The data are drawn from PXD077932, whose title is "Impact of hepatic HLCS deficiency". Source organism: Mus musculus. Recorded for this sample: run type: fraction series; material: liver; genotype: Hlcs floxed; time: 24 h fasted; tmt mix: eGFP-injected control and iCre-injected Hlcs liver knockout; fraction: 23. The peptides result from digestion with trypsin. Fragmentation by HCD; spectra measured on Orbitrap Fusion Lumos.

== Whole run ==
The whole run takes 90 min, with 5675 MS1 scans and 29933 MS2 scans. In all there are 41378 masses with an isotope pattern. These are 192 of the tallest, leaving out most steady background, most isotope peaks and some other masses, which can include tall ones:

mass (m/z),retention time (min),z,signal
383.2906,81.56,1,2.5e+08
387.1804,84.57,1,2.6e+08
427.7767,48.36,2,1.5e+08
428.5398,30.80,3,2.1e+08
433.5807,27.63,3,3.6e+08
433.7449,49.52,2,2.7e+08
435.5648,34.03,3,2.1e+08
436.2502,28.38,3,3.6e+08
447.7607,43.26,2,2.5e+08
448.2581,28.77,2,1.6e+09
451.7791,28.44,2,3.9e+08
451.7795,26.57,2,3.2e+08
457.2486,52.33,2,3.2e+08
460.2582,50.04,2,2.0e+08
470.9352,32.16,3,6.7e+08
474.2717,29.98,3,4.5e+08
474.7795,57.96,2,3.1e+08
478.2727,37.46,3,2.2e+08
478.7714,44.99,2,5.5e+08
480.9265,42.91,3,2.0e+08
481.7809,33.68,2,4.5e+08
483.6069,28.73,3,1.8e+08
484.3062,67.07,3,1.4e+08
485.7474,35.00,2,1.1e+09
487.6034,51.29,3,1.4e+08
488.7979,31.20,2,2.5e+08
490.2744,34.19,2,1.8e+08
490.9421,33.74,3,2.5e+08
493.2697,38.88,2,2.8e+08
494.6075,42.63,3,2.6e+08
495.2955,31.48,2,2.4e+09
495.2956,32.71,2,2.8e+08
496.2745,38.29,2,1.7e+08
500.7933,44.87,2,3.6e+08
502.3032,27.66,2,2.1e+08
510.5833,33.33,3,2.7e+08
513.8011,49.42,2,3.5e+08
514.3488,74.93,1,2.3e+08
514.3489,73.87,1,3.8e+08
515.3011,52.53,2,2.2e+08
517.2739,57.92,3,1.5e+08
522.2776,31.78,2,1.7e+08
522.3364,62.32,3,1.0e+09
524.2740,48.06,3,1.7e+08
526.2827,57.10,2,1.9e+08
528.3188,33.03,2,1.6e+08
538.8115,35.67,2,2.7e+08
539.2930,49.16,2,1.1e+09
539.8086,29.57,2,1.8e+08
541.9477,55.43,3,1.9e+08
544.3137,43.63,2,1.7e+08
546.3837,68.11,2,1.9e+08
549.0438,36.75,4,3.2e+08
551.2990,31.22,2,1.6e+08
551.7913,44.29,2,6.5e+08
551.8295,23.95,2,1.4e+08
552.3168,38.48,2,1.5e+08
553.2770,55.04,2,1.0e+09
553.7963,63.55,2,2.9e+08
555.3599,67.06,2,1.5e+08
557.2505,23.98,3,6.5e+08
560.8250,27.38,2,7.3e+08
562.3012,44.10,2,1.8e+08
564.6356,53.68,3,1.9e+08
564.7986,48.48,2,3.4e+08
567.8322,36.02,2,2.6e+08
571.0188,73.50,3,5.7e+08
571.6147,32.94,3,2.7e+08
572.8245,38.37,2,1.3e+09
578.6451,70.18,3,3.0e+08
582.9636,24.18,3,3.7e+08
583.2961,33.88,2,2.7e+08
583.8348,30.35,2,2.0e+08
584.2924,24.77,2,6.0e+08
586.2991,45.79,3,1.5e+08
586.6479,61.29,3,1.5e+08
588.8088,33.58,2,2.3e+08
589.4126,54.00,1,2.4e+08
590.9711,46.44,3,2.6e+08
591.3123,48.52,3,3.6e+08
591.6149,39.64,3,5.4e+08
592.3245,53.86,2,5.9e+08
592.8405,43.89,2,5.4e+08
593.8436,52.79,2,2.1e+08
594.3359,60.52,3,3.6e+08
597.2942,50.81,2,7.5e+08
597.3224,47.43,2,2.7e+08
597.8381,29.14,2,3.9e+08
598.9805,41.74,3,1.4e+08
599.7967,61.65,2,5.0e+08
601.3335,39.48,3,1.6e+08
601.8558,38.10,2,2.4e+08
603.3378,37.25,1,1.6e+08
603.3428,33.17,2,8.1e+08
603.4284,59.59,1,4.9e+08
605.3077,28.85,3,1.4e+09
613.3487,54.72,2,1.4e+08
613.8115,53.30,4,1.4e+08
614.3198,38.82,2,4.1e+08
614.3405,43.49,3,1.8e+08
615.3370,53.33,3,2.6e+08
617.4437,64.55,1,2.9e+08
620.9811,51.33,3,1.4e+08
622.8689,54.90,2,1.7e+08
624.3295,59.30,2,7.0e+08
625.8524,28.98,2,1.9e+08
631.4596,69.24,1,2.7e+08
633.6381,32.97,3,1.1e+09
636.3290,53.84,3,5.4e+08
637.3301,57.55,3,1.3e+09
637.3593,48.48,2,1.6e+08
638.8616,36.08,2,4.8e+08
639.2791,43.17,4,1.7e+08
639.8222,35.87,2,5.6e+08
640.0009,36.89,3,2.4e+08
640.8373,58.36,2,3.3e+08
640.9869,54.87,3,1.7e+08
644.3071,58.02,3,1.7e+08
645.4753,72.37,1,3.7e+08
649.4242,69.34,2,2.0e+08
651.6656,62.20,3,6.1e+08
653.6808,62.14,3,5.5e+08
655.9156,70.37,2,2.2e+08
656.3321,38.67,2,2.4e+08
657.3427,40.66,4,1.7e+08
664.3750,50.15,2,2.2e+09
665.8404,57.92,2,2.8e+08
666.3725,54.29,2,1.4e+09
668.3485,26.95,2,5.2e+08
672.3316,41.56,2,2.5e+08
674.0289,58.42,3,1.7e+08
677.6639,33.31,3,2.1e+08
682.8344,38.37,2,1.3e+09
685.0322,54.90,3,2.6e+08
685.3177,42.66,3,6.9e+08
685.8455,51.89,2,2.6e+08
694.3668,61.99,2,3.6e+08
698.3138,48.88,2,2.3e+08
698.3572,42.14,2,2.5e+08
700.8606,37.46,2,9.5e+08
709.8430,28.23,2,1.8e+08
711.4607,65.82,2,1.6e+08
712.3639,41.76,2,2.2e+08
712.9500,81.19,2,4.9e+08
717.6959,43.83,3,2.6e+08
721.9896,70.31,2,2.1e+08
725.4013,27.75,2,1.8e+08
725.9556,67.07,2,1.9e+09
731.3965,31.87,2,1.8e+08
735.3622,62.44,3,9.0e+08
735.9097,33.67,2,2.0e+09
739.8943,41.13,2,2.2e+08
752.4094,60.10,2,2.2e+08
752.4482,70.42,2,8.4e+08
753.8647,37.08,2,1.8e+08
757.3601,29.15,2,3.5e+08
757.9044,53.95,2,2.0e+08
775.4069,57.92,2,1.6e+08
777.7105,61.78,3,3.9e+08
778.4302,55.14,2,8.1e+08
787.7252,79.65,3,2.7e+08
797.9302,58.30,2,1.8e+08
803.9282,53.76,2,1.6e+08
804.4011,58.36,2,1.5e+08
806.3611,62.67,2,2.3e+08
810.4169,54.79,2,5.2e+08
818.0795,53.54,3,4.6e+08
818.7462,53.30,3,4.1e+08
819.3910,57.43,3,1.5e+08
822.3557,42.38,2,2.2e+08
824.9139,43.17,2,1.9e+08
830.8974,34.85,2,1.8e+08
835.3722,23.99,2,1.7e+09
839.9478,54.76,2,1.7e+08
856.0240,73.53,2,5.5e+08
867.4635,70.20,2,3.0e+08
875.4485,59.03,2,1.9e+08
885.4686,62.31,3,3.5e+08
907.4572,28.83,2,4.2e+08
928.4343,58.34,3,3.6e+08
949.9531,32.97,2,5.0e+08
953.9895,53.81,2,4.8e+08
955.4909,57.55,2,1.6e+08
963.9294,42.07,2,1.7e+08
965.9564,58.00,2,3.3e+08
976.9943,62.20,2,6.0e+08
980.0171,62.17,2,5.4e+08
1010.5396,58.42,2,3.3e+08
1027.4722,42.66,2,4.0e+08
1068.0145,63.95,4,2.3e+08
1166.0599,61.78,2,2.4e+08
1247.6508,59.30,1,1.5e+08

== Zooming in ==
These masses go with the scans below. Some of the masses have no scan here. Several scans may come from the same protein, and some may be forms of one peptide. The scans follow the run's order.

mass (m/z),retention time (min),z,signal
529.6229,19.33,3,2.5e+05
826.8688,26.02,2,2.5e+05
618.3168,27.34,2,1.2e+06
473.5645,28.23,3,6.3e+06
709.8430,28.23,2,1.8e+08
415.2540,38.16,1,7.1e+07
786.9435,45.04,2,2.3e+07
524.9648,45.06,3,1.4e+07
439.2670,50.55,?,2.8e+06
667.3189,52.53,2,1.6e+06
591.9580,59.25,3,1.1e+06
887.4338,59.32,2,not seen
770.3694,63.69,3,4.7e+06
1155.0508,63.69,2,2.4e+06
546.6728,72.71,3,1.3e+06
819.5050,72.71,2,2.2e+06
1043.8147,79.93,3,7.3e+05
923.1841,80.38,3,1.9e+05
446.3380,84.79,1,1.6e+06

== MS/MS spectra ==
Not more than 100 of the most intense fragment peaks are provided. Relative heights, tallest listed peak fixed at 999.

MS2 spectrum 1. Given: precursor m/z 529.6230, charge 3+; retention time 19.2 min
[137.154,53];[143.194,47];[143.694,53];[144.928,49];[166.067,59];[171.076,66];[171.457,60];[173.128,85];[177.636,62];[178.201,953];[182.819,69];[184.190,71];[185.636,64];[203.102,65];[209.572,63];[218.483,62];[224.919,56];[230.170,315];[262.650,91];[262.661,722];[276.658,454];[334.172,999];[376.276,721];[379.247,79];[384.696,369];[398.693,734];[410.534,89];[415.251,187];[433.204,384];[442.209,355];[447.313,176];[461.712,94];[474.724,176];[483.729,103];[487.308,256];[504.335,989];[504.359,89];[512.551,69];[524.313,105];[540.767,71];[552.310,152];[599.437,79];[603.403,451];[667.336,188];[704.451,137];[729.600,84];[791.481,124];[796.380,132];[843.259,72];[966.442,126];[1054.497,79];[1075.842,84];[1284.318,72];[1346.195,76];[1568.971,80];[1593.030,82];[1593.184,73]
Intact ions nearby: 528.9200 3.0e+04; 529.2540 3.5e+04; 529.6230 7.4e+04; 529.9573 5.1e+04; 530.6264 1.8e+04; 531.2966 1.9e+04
Putative peptide: (+229.16)-QGHDESTVQK(+229.16)
How sure: 98%
Source protein: tRNA-splicing endonuclease subunit Sen2 (Tsen2, Q6P7W5)
Peak annotations: 230.170 [whole tag] | 276.658 [b3(2+)] | 334.172 [b4(2+)] | 376.276 [y1] | 398.693 [b5(2+)] | 415.251 [b2] | 433.204 [b6-H2O(2+)] | 442.209 [b6(2+)] | 483.729 [b7-H2O(2+)] | 487.308 [y2-NH3] | 504.335 [y2] | 524.313 [a3] | 552.310 [b3] | 603.403 [y3] | 667.336 [b4] | 704.451 [y4] | 791.481 [y5] | 796.380 [b5] | 966.442 [b7-H2O]

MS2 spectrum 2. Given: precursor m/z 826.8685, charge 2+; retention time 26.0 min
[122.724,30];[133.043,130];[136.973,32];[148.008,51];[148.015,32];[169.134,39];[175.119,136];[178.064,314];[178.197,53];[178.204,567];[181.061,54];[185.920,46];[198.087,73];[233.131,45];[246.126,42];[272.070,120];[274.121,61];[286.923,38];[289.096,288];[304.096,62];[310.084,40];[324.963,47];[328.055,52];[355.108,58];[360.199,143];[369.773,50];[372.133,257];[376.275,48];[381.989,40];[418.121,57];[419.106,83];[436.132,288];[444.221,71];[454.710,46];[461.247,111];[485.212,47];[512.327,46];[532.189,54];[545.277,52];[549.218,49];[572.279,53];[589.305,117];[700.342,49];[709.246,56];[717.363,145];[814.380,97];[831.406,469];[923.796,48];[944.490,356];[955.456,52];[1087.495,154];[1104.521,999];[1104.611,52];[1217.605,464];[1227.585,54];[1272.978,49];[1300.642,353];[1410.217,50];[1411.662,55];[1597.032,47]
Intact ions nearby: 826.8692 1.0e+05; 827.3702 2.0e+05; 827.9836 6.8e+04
Putative peptide: C(+57.02)QM(+15.99)IC(+57.02)INQQTGQR
How sure: 99%
Source protein: Molybdenum cofactor sulfurase (Mocos, Q14CH1)
Peak annotations: 133.043 [a1] | 175.119 [y1] | 246.126 [int. IC(+57.02)-CO] | 272.070 [b2-NH3] | 274.121 [int. IC(+57.02)] | 289.096 [b2] | 360.199 [y3] | 372.133 [b3-CH4SO] | 418.121 [b3-H2O] | 419.106 [b3-NH3] | 436.132 [b3] | 444.221 [y4-NH3] | 461.247 [y4] | 532.189 [b4-NH3] | 549.218 [b4] | 572.279 [y5-NH3] | 589.305 [y5] | 700.342 [y6-NH3] | 709.246 [b5] | 717.363 [y6] | 814.380 [y7-NH3] | 831.406 [y7] | 944.490 [y8] | 1087.495 [y9-NH3] | 1104.521 [y9] | 1217.605 [y10] | 1300.642 [y11-CH4SO]

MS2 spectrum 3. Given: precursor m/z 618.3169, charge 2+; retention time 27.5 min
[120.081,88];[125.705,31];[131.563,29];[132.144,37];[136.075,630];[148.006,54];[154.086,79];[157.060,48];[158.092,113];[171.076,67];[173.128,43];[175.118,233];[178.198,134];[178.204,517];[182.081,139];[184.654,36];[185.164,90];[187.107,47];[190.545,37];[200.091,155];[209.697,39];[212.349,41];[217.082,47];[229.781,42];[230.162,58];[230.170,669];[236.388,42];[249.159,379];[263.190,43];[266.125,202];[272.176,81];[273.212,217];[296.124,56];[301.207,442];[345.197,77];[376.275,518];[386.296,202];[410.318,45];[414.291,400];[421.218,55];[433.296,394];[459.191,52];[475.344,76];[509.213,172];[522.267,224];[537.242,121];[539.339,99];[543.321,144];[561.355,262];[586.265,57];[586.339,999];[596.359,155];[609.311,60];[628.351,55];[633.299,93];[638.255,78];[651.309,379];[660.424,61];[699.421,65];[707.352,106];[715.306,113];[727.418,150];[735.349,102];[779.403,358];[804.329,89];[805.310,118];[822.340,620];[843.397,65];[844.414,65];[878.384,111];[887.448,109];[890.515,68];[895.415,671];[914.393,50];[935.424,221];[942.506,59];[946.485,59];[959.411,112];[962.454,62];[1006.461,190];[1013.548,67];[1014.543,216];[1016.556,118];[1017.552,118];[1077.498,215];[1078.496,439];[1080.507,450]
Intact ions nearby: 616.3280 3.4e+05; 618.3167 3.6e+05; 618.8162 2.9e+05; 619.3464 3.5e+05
Putative peptide: (+229.16)-ALPSEC(+57.02)SSR
How sure: 99%
Source protein: Peptidoglycan recognition protein 1 (Pglyrp1, O88593)
Peak annotations: 158.092 [y1-NH3] | 175.118 [y1] | 230.170 [whole tag] | 273.212 [a1] | 301.207 [b1] | 386.296 [a2] | 414.291 [b2] | 509.213 [y4] | 609.311 [precursor-H2O(2+)] | 638.255 [y5] | 699.421 [a5] | 727.418 [b5] | 804.329 [y7-H2O] | 805.310 [y7-NH3] | 822.340 [y7] | 887.448 [b6] | 935.424 [y8]

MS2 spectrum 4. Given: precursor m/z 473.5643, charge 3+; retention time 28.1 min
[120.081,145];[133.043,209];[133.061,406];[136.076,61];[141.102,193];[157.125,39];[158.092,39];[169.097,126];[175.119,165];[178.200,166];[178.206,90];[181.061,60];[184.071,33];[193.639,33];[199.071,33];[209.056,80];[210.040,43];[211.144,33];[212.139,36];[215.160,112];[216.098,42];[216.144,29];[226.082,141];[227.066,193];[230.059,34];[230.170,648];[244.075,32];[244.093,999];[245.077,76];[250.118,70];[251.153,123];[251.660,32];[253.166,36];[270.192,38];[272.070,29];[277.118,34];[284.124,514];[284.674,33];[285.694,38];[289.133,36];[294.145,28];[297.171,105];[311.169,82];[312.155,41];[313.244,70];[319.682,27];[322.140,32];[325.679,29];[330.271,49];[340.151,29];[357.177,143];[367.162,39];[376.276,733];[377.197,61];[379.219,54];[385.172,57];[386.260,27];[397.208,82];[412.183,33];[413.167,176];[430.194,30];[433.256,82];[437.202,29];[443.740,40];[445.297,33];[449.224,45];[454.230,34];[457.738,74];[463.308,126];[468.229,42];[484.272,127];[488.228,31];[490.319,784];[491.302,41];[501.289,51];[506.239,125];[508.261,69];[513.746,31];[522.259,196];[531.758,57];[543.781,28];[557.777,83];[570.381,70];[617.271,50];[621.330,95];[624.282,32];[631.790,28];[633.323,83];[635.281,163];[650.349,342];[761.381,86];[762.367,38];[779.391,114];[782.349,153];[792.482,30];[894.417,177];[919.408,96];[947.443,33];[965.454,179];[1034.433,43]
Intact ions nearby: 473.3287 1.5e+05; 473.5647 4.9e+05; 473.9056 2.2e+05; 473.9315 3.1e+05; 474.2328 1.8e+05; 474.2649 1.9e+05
Putative peptide: DQLPADEC(+57.02)NK(+229.16)
How sure: 99%
Source protein: Stress-70 protein, mitochondrial (Hspa9, P38647)
Peak annotations: 133.043 [imm. C(cam)] | 216.098 [a2] | 226.082 [b2-H2O] | 227.066 [b2-NH3] | 230.170 [whole tag] | 244.093 [b2] | 284.124 [int. PAD] | 325.679 [y3(2+)] | 340.151 [b3-NH3] | 357.177 [b3] | 376.276 [y1] | 397.208 [int. LPAD] | 413.167 [int. PADE] | 437.202 [b4-NH3] | 454.230 [b4] | 490.319 [y2] | 531.758 [y7(2+)] | 633.323 [y3-NH3] | 650.349 [y3] | 761.381 [y4-H2O] | 762.367 [y4-NH3] | 779.391 [y4] | 894.417 [y5] | 947.443 [y6-H2O] | 965.454 [y6]

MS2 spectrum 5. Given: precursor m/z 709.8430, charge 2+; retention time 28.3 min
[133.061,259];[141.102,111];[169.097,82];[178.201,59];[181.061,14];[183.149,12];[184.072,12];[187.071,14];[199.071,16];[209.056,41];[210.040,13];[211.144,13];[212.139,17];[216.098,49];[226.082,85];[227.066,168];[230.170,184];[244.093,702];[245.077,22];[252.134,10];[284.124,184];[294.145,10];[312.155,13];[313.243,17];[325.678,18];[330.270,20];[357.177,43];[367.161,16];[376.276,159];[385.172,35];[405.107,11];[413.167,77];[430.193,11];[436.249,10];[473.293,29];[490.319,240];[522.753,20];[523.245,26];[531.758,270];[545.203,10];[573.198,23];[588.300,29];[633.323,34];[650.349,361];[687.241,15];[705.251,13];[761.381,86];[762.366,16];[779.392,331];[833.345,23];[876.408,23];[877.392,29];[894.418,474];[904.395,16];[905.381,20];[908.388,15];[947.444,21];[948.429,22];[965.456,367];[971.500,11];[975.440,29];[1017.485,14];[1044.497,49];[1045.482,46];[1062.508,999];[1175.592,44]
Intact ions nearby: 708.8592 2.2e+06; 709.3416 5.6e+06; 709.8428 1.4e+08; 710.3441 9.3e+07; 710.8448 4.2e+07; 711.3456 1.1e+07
Same neutral mass as scan 4, at another charge and at about the same time. Recurring here: scan 4's b3, y1, y2, y3, y4, y5, y6 and y7(2+).
Putative peptide: DQLPADEC(+57.02)NK(+229.16)
How sure: 99%
Source protein: Stress-70 protein, mitochondrial (Hspa9, P38647)
Peak annotations: 141.102 [int. PA-CO] | 169.097 [int. PA] | 183.149 [int. LP-CO] | 187.071 [int. AD] | 211.144 [int. LP] | 216.098 [a2] | 226.082 [b2-H2O] | 227.066 [b2-NH3] | 230.170 [whole tag] | 244.093 [b2] | 245.077 [int. DE] | 284.124 [int. PAD] | 357.177 [b3] | 376.276 [y1] | 405.107 [int. DEC(+57.02)] | 413.167 [int. PADE] | 473.293 [y2-NH3] | 490.319 [y2] | 522.753 [y7-H2O(2+)] | 523.245 [y7-NH3(2+)] | 531.758 [y7(2+)] | 573.198 [int. PADEC(+57.02)] | 588.300 [y8(2+)] | 633.323 [y3-NH3] | 650.349 [y3] | 687.241 [int. PADEC(+57.02)N] | 761.381 [y4-H2O] | 762.366 [y4-NH3] | 779.392 [y4] | 876.408 [y5-H2O] | 877.392 [y5-NH3] | 894.418 [y5] | 947.444 [y6-H2O] | 948.429 [y6-NH3] | 965.456 [y6] | 1044.497 [y7-H2O] | 1045.482 [y7-NH3] | 1062.508 [y7] | 1175.592 [y8]

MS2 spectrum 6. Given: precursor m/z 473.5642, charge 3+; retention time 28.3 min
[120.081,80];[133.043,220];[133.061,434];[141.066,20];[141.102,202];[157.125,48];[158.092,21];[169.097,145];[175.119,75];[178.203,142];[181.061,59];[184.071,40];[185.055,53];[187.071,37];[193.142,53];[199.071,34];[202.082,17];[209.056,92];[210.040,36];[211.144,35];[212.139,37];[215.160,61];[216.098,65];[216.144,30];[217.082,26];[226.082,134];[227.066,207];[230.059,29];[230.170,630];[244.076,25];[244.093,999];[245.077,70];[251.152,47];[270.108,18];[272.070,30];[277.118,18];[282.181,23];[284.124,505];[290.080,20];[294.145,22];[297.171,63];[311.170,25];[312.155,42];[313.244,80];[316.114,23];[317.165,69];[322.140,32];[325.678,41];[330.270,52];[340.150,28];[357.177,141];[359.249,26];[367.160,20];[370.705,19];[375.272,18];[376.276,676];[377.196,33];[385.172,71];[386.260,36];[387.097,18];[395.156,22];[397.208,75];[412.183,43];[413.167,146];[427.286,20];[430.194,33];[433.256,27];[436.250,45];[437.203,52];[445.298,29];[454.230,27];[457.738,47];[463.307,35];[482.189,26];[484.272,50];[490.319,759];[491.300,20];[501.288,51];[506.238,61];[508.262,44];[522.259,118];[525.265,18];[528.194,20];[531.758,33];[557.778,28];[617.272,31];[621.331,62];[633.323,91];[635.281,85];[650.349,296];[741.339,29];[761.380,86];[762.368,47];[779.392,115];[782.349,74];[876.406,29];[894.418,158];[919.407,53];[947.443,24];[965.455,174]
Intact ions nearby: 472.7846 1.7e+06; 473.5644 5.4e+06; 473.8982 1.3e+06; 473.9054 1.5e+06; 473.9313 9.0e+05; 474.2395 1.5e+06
The same precursor as scan 4 and at about the same time. The peaks in common include that scan's y1, y2, y3, y3(2+), y4, y5, y6 and y7(2+).
Putative peptide: DQLPADEC(+57.02)NK(+229.16)
How sure: 99%
Source protein: Stress-70 protein, mitochondrial (Hspa9, P38647)
Peak annotations: 133.043 [imm. C(cam)] | 141.102 [int. PA-CO] | 169.097 [int. PA] | 187.071 [int. AD] | 211.144 [int. LP] | 216.098 [a2] | 217.082 [int. DE-CO] | 226.082 [b2-H2O] | 227.066 [b2-NH3] | 230.170 [whole tag] | 244.093 [b2] | 245.077 [int. DE] | 272.070 [int. EC(+57.02)-H2O] | 282.181 [int. LPA] | 284.124 [int. PAD] | 290.080 [int. EC(+57.02)] | 316.114 [int. ADE] | 317.165 [y3-NH3(2+)] | 325.678 [y3(2+)] | 340.150 [b3-NH3] | 357.177 [b3] | 359.249 [y1-NH3] | 376.276 [y1] | 397.208 [int. LPAD] | 413.167 [int. PADE] | 437.203 [b4-NH3] | 454.230 [b4] | 490.319 [y2] | 525.265 [b5] | 531.758 [y7(2+)] | 633.323 [y3-NH3] | 650.349 [y3] | 761.380 [y4-H2O] | 762.368 [y4-NH3] | 779.392 [y4] | 876.406 [y5-H2O] | 894.418 [y5] | 947.443 [y6-H2O] | 965.455 [y6]

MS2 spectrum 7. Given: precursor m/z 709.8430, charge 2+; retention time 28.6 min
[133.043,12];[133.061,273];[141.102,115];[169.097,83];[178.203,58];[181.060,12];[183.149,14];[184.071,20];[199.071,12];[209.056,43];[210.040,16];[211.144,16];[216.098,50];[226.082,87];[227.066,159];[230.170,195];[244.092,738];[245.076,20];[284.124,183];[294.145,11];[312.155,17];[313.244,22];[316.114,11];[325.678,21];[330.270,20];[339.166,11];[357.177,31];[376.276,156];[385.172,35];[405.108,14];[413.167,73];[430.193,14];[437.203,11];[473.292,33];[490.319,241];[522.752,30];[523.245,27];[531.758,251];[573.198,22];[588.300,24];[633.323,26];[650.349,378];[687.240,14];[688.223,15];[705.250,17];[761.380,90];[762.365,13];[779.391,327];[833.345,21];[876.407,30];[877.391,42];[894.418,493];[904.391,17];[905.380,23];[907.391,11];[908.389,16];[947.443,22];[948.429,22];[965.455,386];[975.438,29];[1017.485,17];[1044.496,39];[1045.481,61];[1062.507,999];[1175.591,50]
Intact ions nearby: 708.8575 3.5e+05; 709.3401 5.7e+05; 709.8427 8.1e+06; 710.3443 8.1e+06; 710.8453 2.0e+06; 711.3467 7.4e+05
The same precursor as scan 5 and at about the same time. Recurring here: that scan's y3, y4, y5, y6, y7, y7(2+), y8 and y8(2+).
Putative peptide: DQLPADEC(+57.02)NK(+229.16)
How sure: 99%
Source protein: Stress-70 protein, mitochondrial (Hspa9, P38647)
Peak annotations: 133.043 [imm. C(cam)] | 141.102 [int. PA-CO] | 169.097 [int. PA] | 183.149 [int. LP-CO] | 211.144 [int. LP] | 216.098 [a2] | 226.082 [b2-H2O] | 227.066 [b2-NH3] | 230.170 [whole tag] | 244.092 [b2] | 245.076 [int. DE] | 284.124 [int. PAD] | 316.114 [int. ADE] | 339.166 [b3-H2O] | 357.177 [b3] | 376.276 [y1] | 405.108 [int. DEC(+57.02)] | 413.167 [int. PADE] | 437.203 [b4-NH3] | 473.292 [y2-NH3] | 490.319 [y2] | 522.752 [y7-H2O(2+)] | 523.245 [y7-NH3(2+)] | 531.758 [y7(2+)] | 573.198 [int. PADEC(+57.02)] | 588.300 [y8(2+)] | 633.323 [y3-NH3] | 650.349 [y3] | 687.240 [int. PADEC(+57.02)N] | 761.380 [y4-H2O] | 762.365 [y4-NH3] | 779.391 [y4] | 876.407 [y5-H2O] | 877.391 [y5-NH3] | 894.418 [y5] | 947.443 [y6-H2O] | 948.429 [y6-NH3] | 965.455 [y6] | 1044.496 [y7-H2O] | 1045.481 [y7-NH3] | 1062.507 [y7] | 1175.591 [y8]

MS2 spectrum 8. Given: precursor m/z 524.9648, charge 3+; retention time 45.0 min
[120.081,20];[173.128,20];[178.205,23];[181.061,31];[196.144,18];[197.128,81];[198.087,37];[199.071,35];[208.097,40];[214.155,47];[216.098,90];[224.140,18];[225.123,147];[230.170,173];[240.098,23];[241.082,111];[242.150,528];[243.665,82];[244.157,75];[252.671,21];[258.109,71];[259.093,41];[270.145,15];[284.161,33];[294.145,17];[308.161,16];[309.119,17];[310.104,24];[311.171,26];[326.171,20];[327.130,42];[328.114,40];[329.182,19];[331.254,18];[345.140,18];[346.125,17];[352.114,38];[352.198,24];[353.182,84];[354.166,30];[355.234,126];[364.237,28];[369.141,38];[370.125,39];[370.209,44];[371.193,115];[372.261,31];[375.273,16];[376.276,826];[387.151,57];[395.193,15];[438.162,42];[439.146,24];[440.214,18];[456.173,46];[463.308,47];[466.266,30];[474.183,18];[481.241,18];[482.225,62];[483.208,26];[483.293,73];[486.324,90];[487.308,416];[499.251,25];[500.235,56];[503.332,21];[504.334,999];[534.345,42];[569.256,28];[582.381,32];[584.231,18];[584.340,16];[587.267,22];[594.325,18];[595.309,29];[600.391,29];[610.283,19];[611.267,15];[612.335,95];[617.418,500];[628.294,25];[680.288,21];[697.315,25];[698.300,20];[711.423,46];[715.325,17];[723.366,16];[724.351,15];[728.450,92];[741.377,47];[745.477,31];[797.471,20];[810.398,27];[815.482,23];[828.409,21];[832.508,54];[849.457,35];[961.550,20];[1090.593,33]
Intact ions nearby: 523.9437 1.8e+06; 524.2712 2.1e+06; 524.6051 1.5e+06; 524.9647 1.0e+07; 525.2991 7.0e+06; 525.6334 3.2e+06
Putative peptide: LQLQEESQLQK(+229.16)
How sure: 99%
Source protein: Hydroxysteroid dehydrogenase-like protein 2 (Hsdl2, Q2TPA8)
Peak annotations: 198.087 [int. SQ-H2O] | 214.155 [a2] | 216.098 [int. SQ] | 224.140 [b2-H2O] | 225.123 [b2-NH3] | 230.170 [whole tag] | 240.098 [int. QE-H2O] | 241.082 [int. EE-H2O] | 242.150 [b2] | 244.157 [y2-NH3(2+)] | 252.671 [y2(2+)] | 258.109 [int. QE] | 259.093 [int. EE] | 311.171 [int. SQL-H2O] | 327.130 [int. ESQ-H2O] | 328.114 [int. EES-H2O] | 329.182 [int. SQL] | 345.140 [int. ESQ] | 346.125 [int. EES] | 353.182 [int. LQE-H2O] | 355.234 [b3] | 369.141 [int. QEE-H2O] | 370.209 [int. QLQ] | 371.193 [int. LQE] | 376.276 [y1] | 387.151 [int. QEE] | 466.266 [b4-NH3] | 474.183 [int. QEES] | 483.293 [b4] | 486.324 [y2-H2O] | 487.308 [y2-NH3] | 499.251 [int. QLQE] | 500.235 [int. LQEE] | 504.334 [y2] | 584.340 [a5] | 594.325 [b5-H2O] | 595.309 [b5-NH3] | 600.391 [y3-NH3] | 612.335 [b5] | 617.418 [y3] | 723.366 [b6-H2O] | 724.351 [b6-NH3] | 728.450 [y4-NH3] | 741.377 [b6] | 745.477 [y4] | 810.398 [b7-H2O] | 815.482 [y5-NH3] | 828.409 [b7] | 832.508 [y5] | 961.550 [y6] | 1090.593 [y7]

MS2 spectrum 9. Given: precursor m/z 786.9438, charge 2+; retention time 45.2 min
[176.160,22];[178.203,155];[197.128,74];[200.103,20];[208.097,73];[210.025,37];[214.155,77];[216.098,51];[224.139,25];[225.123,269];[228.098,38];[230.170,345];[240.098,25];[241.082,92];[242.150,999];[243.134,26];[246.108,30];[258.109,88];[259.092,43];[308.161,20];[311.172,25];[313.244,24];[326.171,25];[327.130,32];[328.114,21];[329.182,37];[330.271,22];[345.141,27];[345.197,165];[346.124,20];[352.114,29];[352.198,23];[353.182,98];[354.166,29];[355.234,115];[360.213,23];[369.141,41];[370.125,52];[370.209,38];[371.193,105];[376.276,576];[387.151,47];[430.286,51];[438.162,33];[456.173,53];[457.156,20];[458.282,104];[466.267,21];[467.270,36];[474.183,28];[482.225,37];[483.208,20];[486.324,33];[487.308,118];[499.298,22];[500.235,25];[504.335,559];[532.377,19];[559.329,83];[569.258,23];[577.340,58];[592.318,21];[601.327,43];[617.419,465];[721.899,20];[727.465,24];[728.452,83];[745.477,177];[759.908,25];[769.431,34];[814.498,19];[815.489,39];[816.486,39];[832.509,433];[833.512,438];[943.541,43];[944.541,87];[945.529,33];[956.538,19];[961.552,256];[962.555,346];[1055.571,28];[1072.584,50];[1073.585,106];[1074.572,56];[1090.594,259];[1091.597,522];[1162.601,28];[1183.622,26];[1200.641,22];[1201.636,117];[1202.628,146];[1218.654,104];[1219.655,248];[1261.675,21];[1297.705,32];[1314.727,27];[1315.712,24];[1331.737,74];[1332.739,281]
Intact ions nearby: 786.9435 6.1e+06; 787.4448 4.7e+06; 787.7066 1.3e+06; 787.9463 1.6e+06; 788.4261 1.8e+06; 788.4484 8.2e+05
The same neutral mass as scan 8, in a different charge state and at about the same time. Shared peaks include scan 8's b3, y1, y2, y3, y4, y5, y6 and y7.
Putative peptide: LQLQEESQLQK(+229.16)
How sure: 99%
Source protein: Hydroxysteroid dehydrogenase-like protein 2 (Hsdl2, Q2TPA8)
Peak annotations: 214.155 [a2] | 216.098 [int. SQ] | 224.139 [b2-H2O] | 225.123 [b2-NH3] | 230.170 [whole tag] | 240.098 [int. QE-H2O] | 241.082 [int. EE-H2O] | 242.150 [b2] | 258.109 [int. QE] | 259.092 [int. EE] | 311.172 [int. SQL-H2O] | 327.130 [int. ESQ-H2O] | 328.114 [int. EES-H2O] | 329.182 [int. SQL] | 345.141 [int. ESQ] | 346.124 [int. EES] | 353.182 [int. LQE-H2O] | 355.234 [b3] | 369.141 [int. QEE-H2O] | 370.209 [int. QLQ] | 371.193 [int. LQE] | 376.276 [y1] | 387.151 [int. QEE] | 466.267 [b4-NH3] | 474.183 [int. QEES] | 486.324 [y2-H2O] | 487.308 [y2-NH3] | 500.235 [int. LQEE] | 504.335 [y2] | 617.419 [y3] | 727.465 [y4-H2O] | 728.452 [y4-NH3] | 745.477 [y4] | 814.498 [y5-H2O] | 815.489 [y5-NH3] | 816.486 [y5-NH3 M+1] | 832.509 [y5] | 833.512 [y5 M+1] | 943.541 [y6-H2O] | 961.552 [y6] | 1072.584 [y7-H2O] | 1090.594 [y7] | 1200.641 [y8-H2O] | 1201.636 [y8-NH3] | 1218.654 [y8] | 1331.737 [y9]

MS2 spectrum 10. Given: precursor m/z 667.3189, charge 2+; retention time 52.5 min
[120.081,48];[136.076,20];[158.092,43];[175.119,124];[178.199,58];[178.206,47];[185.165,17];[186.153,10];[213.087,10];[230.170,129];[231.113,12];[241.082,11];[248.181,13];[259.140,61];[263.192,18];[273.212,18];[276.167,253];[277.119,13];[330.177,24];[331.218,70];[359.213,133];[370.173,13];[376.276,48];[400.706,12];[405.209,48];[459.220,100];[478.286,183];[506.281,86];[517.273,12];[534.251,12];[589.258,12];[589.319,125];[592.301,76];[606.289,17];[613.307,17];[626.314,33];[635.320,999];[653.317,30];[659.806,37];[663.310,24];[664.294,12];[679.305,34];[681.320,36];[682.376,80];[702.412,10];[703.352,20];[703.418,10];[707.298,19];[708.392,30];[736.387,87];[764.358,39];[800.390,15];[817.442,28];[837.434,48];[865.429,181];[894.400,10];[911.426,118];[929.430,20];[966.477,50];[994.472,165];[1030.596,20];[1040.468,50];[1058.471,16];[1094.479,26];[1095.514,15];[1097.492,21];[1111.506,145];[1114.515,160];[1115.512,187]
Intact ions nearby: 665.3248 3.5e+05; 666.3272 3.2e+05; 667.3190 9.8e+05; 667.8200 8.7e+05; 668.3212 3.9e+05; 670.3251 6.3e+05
Putative peptide: (+229.16)-EFM(+15.99)FEETR
How sure: 99%
Source protein: Long-chain specific acyl-CoA dehydrogenase, mitochondrial (Acadl, P51174)
Peak annotations: 120.081 [imm. F] | 158.092 [y1-NH3] | 175.119 [y1] | 230.170 [whole tag] | 259.140 [y2-NH3] | 276.167 [y2] | 331.218 [a1] | 359.213 [b1] | 405.209 [y3] | 478.286 [a2] | 506.281 [b2] | 534.251 [y4] | 589.319 [b3-CH4SO] | 635.320 [precursor-CH4SO(2+)] | 653.317 [b3] | 663.310 [y5-H2O] | 664.294 [y5-NH3] | 681.320 [y5] | 736.387 [b4-CH4SO] | 764.358 [y6-CH4SO] | 800.390 [b4] | 865.429 [b5-CH4SO] | 911.426 [b5-H2O] | 929.430 [b5] | 994.472 [b6-CH4SO] | 1040.468 [b6-H2O] | 1058.471 [b6] | 1095.514 [b7-CH4SO]

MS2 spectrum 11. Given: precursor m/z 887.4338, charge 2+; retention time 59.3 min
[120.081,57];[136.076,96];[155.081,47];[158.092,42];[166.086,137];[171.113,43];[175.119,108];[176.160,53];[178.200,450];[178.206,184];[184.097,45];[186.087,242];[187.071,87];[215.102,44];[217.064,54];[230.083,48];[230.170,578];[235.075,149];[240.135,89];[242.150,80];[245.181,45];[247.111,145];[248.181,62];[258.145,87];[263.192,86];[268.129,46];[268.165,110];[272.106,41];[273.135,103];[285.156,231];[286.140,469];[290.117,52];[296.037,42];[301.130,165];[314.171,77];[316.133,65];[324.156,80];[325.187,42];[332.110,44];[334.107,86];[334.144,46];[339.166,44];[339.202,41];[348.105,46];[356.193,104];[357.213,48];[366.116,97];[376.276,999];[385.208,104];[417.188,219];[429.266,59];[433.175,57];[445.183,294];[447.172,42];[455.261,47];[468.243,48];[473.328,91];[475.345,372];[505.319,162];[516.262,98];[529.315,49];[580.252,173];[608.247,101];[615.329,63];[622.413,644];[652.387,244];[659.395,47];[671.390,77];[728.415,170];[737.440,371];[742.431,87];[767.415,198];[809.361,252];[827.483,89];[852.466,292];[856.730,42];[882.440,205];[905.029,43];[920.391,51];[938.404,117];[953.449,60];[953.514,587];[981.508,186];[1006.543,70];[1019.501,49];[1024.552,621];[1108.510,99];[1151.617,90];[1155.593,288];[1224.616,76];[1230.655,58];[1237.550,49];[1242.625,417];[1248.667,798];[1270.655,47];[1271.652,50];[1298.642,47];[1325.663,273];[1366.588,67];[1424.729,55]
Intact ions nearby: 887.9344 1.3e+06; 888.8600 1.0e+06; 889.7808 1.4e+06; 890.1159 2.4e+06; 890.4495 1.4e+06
Putative peptide: ADVVM(+15.99)SMATDDFVK(+229.16)
How sure: 99%
Source protein: Hydroxysteroid dehydrogenase-like protein 2 (Hsdl2, Q2TPA8)
Peak annotations: 120.081 [imm. F] | 187.071 [b2] | 230.170 [whole tag] | 258.145 [a3] | 268.129 [b3-H2O] | 272.106 [int. SMA-H2O] | 286.140 [b3] | 290.117 [int. SMA] | 314.171 [int. DVV] | 316.133 [int. VM(+15.99)S-H2O] | 332.110 [int. TDD] | 334.144 [int. VM(+15.99)S] | 348.105 [int. M(+15.99)SM-H2O] | 357.213 [a4] | 366.116 [int. M(+15.99)SM] | 376.276 [y1] | 385.208 [b4] | 468.243 [b5-CH4SO] | 475.345 [y2] | 622.413 [y3] | 737.440 [y4] | 852.466 [y5] | 953.514 [y6] | 1006.543 [y7-H2O] | 1024.552 [y7] | 1155.593 [y8] | 1224.616 [y9-H2O] | 1242.625 [y9] | 1325.663 [y10-CH4SO] | 1424.729 [y11-CH4SO]

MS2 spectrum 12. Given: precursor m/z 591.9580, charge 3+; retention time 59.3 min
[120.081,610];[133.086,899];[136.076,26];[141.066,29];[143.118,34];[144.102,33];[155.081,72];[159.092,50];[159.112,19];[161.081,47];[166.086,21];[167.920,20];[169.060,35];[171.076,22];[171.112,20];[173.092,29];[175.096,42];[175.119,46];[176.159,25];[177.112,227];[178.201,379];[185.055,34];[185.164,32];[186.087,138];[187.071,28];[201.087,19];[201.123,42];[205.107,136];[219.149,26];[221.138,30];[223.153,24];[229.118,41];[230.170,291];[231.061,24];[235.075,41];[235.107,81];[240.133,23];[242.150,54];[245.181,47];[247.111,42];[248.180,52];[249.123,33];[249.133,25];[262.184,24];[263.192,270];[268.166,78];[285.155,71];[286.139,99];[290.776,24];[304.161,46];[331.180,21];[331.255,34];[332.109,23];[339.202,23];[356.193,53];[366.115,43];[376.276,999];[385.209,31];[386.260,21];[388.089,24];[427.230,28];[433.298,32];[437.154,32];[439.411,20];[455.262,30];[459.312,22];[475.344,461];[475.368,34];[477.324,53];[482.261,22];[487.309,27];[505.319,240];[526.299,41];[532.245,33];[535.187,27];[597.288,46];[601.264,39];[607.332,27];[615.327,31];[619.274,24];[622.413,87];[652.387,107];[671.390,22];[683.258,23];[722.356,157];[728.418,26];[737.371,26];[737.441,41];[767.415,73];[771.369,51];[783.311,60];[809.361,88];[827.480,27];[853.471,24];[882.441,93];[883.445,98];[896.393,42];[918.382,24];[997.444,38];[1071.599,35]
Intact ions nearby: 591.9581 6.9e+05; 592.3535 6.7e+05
The same neutral mass as scan 11, in a different charge state and at about the same time. The peaks in common include that scan's b2, b3, b4, y1, y2, y3 and y4.
Putative peptide: ADVVM(+15.99)SMATDDFVK(+229.16)
How sure: 99%
Source protein: Hydroxysteroid dehydrogenase-like protein 2 (Hsdl2, Q2TPA8)
Peak annotations: 120.081 [imm. F] | 169.060 [b2-H2O] | 187.071 [b2] | 230.170 [whole tag] | 286.139 [b3] | 332.109 [int. TDD] | 366.115 [int. M(+15.99)SM] | 376.276 [y1] | 385.209 [b4] | 437.154 [int. M(+15.99)SMA] | 475.344 [y2] | 532.245 [b5] | 601.264 [b6-H2O] | 619.274 [b6] | 622.413 [y3] | 737.441 [y4]

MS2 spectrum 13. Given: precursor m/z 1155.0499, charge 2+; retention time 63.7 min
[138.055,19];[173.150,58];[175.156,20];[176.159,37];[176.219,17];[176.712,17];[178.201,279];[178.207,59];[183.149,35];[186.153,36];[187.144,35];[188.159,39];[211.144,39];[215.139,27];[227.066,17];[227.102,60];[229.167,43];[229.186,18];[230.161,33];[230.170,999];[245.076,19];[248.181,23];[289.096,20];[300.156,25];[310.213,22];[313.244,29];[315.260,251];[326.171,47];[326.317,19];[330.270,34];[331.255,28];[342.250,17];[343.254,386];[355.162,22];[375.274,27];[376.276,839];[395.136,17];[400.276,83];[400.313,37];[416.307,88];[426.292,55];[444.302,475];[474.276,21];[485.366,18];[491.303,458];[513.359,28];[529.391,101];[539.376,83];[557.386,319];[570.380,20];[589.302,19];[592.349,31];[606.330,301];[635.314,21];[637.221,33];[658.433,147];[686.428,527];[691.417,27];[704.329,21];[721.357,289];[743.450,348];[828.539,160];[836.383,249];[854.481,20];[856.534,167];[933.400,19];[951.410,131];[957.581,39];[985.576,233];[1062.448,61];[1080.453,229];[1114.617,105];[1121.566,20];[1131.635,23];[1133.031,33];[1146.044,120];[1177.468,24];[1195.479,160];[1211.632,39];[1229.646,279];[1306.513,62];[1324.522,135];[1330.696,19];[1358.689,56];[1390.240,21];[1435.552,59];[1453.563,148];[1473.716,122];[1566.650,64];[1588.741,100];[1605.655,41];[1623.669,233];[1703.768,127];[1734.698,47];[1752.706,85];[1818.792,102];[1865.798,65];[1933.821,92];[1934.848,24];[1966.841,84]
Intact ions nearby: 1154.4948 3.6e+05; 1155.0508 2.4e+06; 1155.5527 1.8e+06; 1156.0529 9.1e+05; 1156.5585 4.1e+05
Putative peptide: (+229.16)-LTLEGLEEDEDDDDDK(+229.16)
How sure: 99%
Source protein: Glycerophosphocholine phosphodiesterase GPCPD1 (Gpcpd1, Q8C0L9)
Peak annotations: 187.144 [int. TL-CO] | 215.139 [int. TL] | 227.066 [int. ED-H2O] | 230.170 [whole tag] | 245.076 [int. ED] | 300.156 [int. LEG] | 315.260 [a1] | 343.254 [b1] | 376.276 [y1] | 416.307 [a2] | 426.292 [b2-H2O] | 444.302 [b2] | 474.276 [y2-NH3] | 491.303 [y2] | 529.391 [a3] | 539.376 [b3-H2O] | 557.386 [b3] | 589.302 [y3-NH3] | 606.330 [y3] | 658.433 [a4] | 686.428 [b4] | 704.329 [y4-NH3] | 721.357 [y4] | 743.450 [b5] | 828.539 [a6] | 836.383 [y5] | 856.534 [b6] | 933.400 [y14(2+)] | 951.410 [y6] | 957.581 [a7] | 985.576 [b7] | 1062.448 [y7-H2O] | 1080.453 [y7] | 1114.617 [b8] | 1146.044 [precursor-H2O(2+)] | 1177.468 [y8-H2O] | 1195.479 [y8] | 1211.632 [b9-H2O] | 1229.646 [b9] | 1306.513 [y9-H2O] | 1324.522 [y9] | 1330.696 [a10] | 1358.689 [b10] | 1435.552 [y10-H2O] | 1453.563 [y10] | 1473.716 [b11] | 1566.650 [y11] | 1588.741 [b12] | 1605.655 [y12-H2O] | 1623.669 [y12] | 1703.768 [b13] | 1734.698 [y13-H2O] | 1752.706 [y13] | 1818.792 [b14] | 1865.798 [y14] | 1933.821 [b15] | 1966.841 [y15]

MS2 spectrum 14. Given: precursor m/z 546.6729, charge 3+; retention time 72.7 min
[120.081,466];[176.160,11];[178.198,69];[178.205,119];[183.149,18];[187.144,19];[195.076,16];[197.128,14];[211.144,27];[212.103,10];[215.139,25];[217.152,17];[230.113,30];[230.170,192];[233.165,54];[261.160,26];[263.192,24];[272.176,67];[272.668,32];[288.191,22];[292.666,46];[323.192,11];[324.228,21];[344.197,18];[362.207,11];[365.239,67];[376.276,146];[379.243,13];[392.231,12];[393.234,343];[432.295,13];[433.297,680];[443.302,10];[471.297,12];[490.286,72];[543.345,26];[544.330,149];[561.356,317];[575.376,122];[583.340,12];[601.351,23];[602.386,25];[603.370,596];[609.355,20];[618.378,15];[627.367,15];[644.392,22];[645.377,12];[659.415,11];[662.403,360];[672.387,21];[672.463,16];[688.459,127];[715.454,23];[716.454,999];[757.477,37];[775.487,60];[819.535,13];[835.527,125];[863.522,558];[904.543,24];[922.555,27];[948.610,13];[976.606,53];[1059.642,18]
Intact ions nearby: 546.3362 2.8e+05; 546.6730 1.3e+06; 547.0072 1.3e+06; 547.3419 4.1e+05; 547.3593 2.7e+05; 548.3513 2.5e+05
Putative peptide: (+229.16)-YPILFLTQGK(+229.16)
How sure: 99%
Source protein: Glycerophosphocholine phosphodiesterase GPCPD1 (Gpcpd1, Q8C0L9)
Peak annotations: 120.081 [imm. F] | 183.149 [int. PI-CO] | 187.144 [int. LT-CO] | 197.128 [int. LT-H2O] | 211.144 [int. PI] | 212.103 [int. TQ-H2O] | 215.139 [int. LT] | 217.152 [y2(2+)] | 230.113 [int. TQ] | 230.170 [whole tag] | 233.165 [int. LF-CO] | 261.160 [int. LF] | 272.668 [y3-NH3(2+)] | 323.192 [y4-NH3(2+)] | 324.228 [int. PIL] | 344.197 [int. FLT-H2O] | 362.207 [int. FLT] | 365.239 [a1] | 376.276 [y1] | 379.243 [y5-H2O(2+)] | 393.234 [b1] | 433.297 [y2] | 471.297 [int. PILF] | 490.286 [b2] | 543.345 [y3-H2O] | 544.330 [y3-NH3] | 561.356 [y3] | 575.376 [a3] | 603.370 [b3] | 644.392 [y4-H2O] | 645.377 [y4-NH3] | 662.403 [y4] | 688.459 [a4] | 716.454 [b4] | 757.477 [y5-H2O] | 775.487 [y5] | 835.527 [a5] | 863.522 [b5] | 904.543 [y6-H2O] | 922.555 [y6] | 948.610 [a6] | 976.606 [b6] | 1059.642 [b7-H2O]

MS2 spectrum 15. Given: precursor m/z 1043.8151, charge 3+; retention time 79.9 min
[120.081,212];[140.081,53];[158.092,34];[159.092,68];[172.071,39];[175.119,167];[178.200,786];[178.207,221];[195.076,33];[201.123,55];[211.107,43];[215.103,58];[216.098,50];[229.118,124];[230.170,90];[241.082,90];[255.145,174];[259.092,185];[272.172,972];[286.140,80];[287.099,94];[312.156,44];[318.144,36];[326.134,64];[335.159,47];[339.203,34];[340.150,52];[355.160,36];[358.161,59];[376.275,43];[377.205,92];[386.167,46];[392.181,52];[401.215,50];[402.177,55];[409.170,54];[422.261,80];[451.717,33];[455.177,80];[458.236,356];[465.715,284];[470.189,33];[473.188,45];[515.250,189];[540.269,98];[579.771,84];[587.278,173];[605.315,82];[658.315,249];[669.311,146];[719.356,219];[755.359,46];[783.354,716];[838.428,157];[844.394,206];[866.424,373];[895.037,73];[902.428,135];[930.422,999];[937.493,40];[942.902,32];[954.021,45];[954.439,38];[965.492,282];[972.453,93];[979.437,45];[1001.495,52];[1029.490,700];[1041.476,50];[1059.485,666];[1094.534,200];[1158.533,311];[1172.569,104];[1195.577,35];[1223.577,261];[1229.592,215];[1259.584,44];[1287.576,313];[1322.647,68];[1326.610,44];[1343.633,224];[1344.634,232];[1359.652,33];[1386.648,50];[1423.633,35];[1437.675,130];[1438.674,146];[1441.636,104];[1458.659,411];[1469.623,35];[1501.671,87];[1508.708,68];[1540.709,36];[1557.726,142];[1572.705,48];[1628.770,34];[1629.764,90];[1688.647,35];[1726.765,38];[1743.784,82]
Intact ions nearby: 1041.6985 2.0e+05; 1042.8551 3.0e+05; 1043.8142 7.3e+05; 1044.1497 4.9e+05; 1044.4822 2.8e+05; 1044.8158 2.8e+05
Putative peptide: (+229.16)-M(+15.99)YENFVEEVDAVDNGISQWAEGEPR
How sure: 99%
Source protein: MYG1 exonuclease (Myg1, Q9JK81)
Peak annotations: 120.081 [imm. F] | 158.092 [y1-NH3] | 159.092 [imm. W] | 172.071 [int. NG] | 175.119 [y1] | 201.123 [int. IS] | 211.107 [int. VE-H2O] | 215.103 [int. VD] | 216.098 [int. SQ] | 229.118 [int. VE] | 230.170 [whole tag] | 241.082 [int. EE-H2O] | 255.145 [y2-NH3] | 259.092 [int. EE] | 272.172 [y2] | 286.140 [int. VDA] | 287.099 [int. DNG] | 340.150 [int. VEE-H2O] | 358.161 [int. VEE] | 377.205 [b1] | 386.167 [int. VDNG] | 401.215 [y3] | 402.177 [int. SQW] | 458.236 [y4] | 473.188 [int. EEVD] | 540.269 [b2] | 587.278 [y5] | 605.315 [b3-CH4SO] | 658.315 [y6] | 669.311 [b3] | 719.356 [b4-CH4SO] | 755.359 [a4] | 783.354 [b4] | 844.394 [y7] | 866.424 [b5-CH4SO] | 902.428 [a5] | 930.422 [b5] | 954.439 [y8-H2O] | 965.492 [b6-CH4SO] | 972.453 [y8] | 1001.495 [a6] | 1029.490 [b6] | 1041.476 [y9-H2O] | 1059.485 [y9] | 1094.534 [b7-CH4SO] | 1158.533 [b7] | 1172.569 [y10] | 1223.577 [b8-CH4SO] | 1229.592 [y11] | 1259.584 [a8] | 1287.576 [b8] | 1322.647 [b9-CH4SO] | 1326.610 [y12-NH3] | 1343.633 [y12] | 1344.634 [y12 M+1] | 1386.648 [b9] | 1437.675 [b10-CH4SO] | 1438.674 [b10-CH4SO M+1] | 1441.636 [y13-NH3] | 1458.659 [y13] | 1501.671 [b10] | 1508.708 [b11-CH4SO] | 1540.709 [y14-NH3] | 1557.726 [y14] | 1572.705 [b11] | 1628.770 [y15] | 1726.765 [y16-NH3] | 1743.784 [y16]

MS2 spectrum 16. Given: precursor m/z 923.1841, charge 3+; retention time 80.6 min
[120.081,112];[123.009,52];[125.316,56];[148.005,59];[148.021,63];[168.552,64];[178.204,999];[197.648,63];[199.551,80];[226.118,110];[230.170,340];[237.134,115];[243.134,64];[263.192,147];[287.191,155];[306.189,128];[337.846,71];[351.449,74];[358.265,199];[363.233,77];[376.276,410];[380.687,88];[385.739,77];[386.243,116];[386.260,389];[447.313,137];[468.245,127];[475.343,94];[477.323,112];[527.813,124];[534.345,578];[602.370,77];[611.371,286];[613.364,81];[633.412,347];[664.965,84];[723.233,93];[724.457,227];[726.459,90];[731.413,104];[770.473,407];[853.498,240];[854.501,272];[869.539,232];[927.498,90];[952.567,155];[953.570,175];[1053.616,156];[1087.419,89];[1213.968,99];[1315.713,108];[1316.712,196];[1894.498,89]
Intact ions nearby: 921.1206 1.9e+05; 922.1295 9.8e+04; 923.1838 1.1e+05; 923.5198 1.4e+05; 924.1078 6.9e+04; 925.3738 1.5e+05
Putative peptide: (+229.16)-GVPQIEVTFDIDANGIVHVSAK(+229.16)
How sure: 99%
Source protein: Stress-70 protein, mitochondrial (Hspa9, P38647)
Peak annotations: 120.081 [imm. F] | 226.118 [int. PQ] | 230.170 [whole tag] | 237.134 [int. VH] | 243.134 [int. IE] | 287.191 [b1] | 358.265 [a2] | 376.276 [y1] | 385.739 [y5(2+)] | 386.260 [b2] | 447.313 [y2] | 468.245 [int. PQIE] | 534.345 [y3] | 611.371 [b4] | 633.412 [y4] | 724.457 [b5] | 770.473 [y5] | 853.498 [b6] | 869.539 [y6] | 952.567 [b7] | 953.570 [b7 M+1] | 1053.616 [b8] | 1315.713 [b10]

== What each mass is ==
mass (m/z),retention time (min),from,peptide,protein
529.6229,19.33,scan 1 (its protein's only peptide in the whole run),(+229.16)-QGHDESTVQK(+229.16),Tsen2 (rests on one peptide)
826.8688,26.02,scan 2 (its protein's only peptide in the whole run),C(+57.02)QM(+15.99)IC(+57.02)INQQTGQR,Mocos (rests on one peptide)
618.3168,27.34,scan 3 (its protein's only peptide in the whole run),(+229.16)-ALPSEC(+57.02)SSR,Pglyrp1 (rests on one peptide)
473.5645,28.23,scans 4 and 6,DQLPADEC(+57.02)NK(+229.16),Hspa9
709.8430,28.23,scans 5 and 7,DQLPADEC(+57.02)NK(+229.16),Hspa9
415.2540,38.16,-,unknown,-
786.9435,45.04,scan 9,LQLQEESQLQK(+229.16),Hsdl2
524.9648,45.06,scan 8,LQLQEESQLQK(+229.16),Hsdl2
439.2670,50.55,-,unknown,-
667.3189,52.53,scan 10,(+229.16)-EFM(+15.99)FEETR,Acadl
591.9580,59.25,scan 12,ADVVM(+15.99)SMATDDFVK(+229.16),Hsdl2
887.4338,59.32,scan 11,ADVVM(+15.99)SMATDDFVK(+229.16),Hsdl2
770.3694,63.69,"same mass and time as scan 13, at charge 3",(+229.16)-LTLEGLEEDEDDDDDK(+229.16),Gpcpd1
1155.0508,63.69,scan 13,(+229.16)-LTLEGLEEDEDDDDDK(+229.16),Gpcpd1
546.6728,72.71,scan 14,(+229.16)-YPILFLTQGK(+229.16),Gpcpd1
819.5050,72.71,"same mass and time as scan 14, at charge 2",(+229.16)-YPILFLTQGK(+229.16),Gpcpd1
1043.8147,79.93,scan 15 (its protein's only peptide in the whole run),(+229.16)-M(+15.99)YENFVEEVDAVDNGISQWAEGEPR,Myg1 (rests on one peptide)
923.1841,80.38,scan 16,(+229.16)-GVPQIEVTFDIDANGIVHVSAK(+229.16),Hspa9
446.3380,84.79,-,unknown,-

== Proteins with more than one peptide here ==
- Scans 4, 5, 6, 7 and 16: 2 peptides of Stress-70 protein, mitochondrial (Hspa9, P38647). These scans cover residues 514-535 and 601-610 of its 679 residues.
- Scans 8, 9, 11 and 12: 2 peptides of Hydroxysteroid dehydrogenase-like protein 2 (Hsdl2, Q2TPA8). These scans cover residues 299-309 and 437-450 of its 490 residues.
- Scans 13 and 14: 2 peptides of Glycerophosphocholine phosphodiesterase GPCPD1 (Gpcpd1, Q8C0L9). These scans cover residues 161-176 and 522-531 of its 675 residues.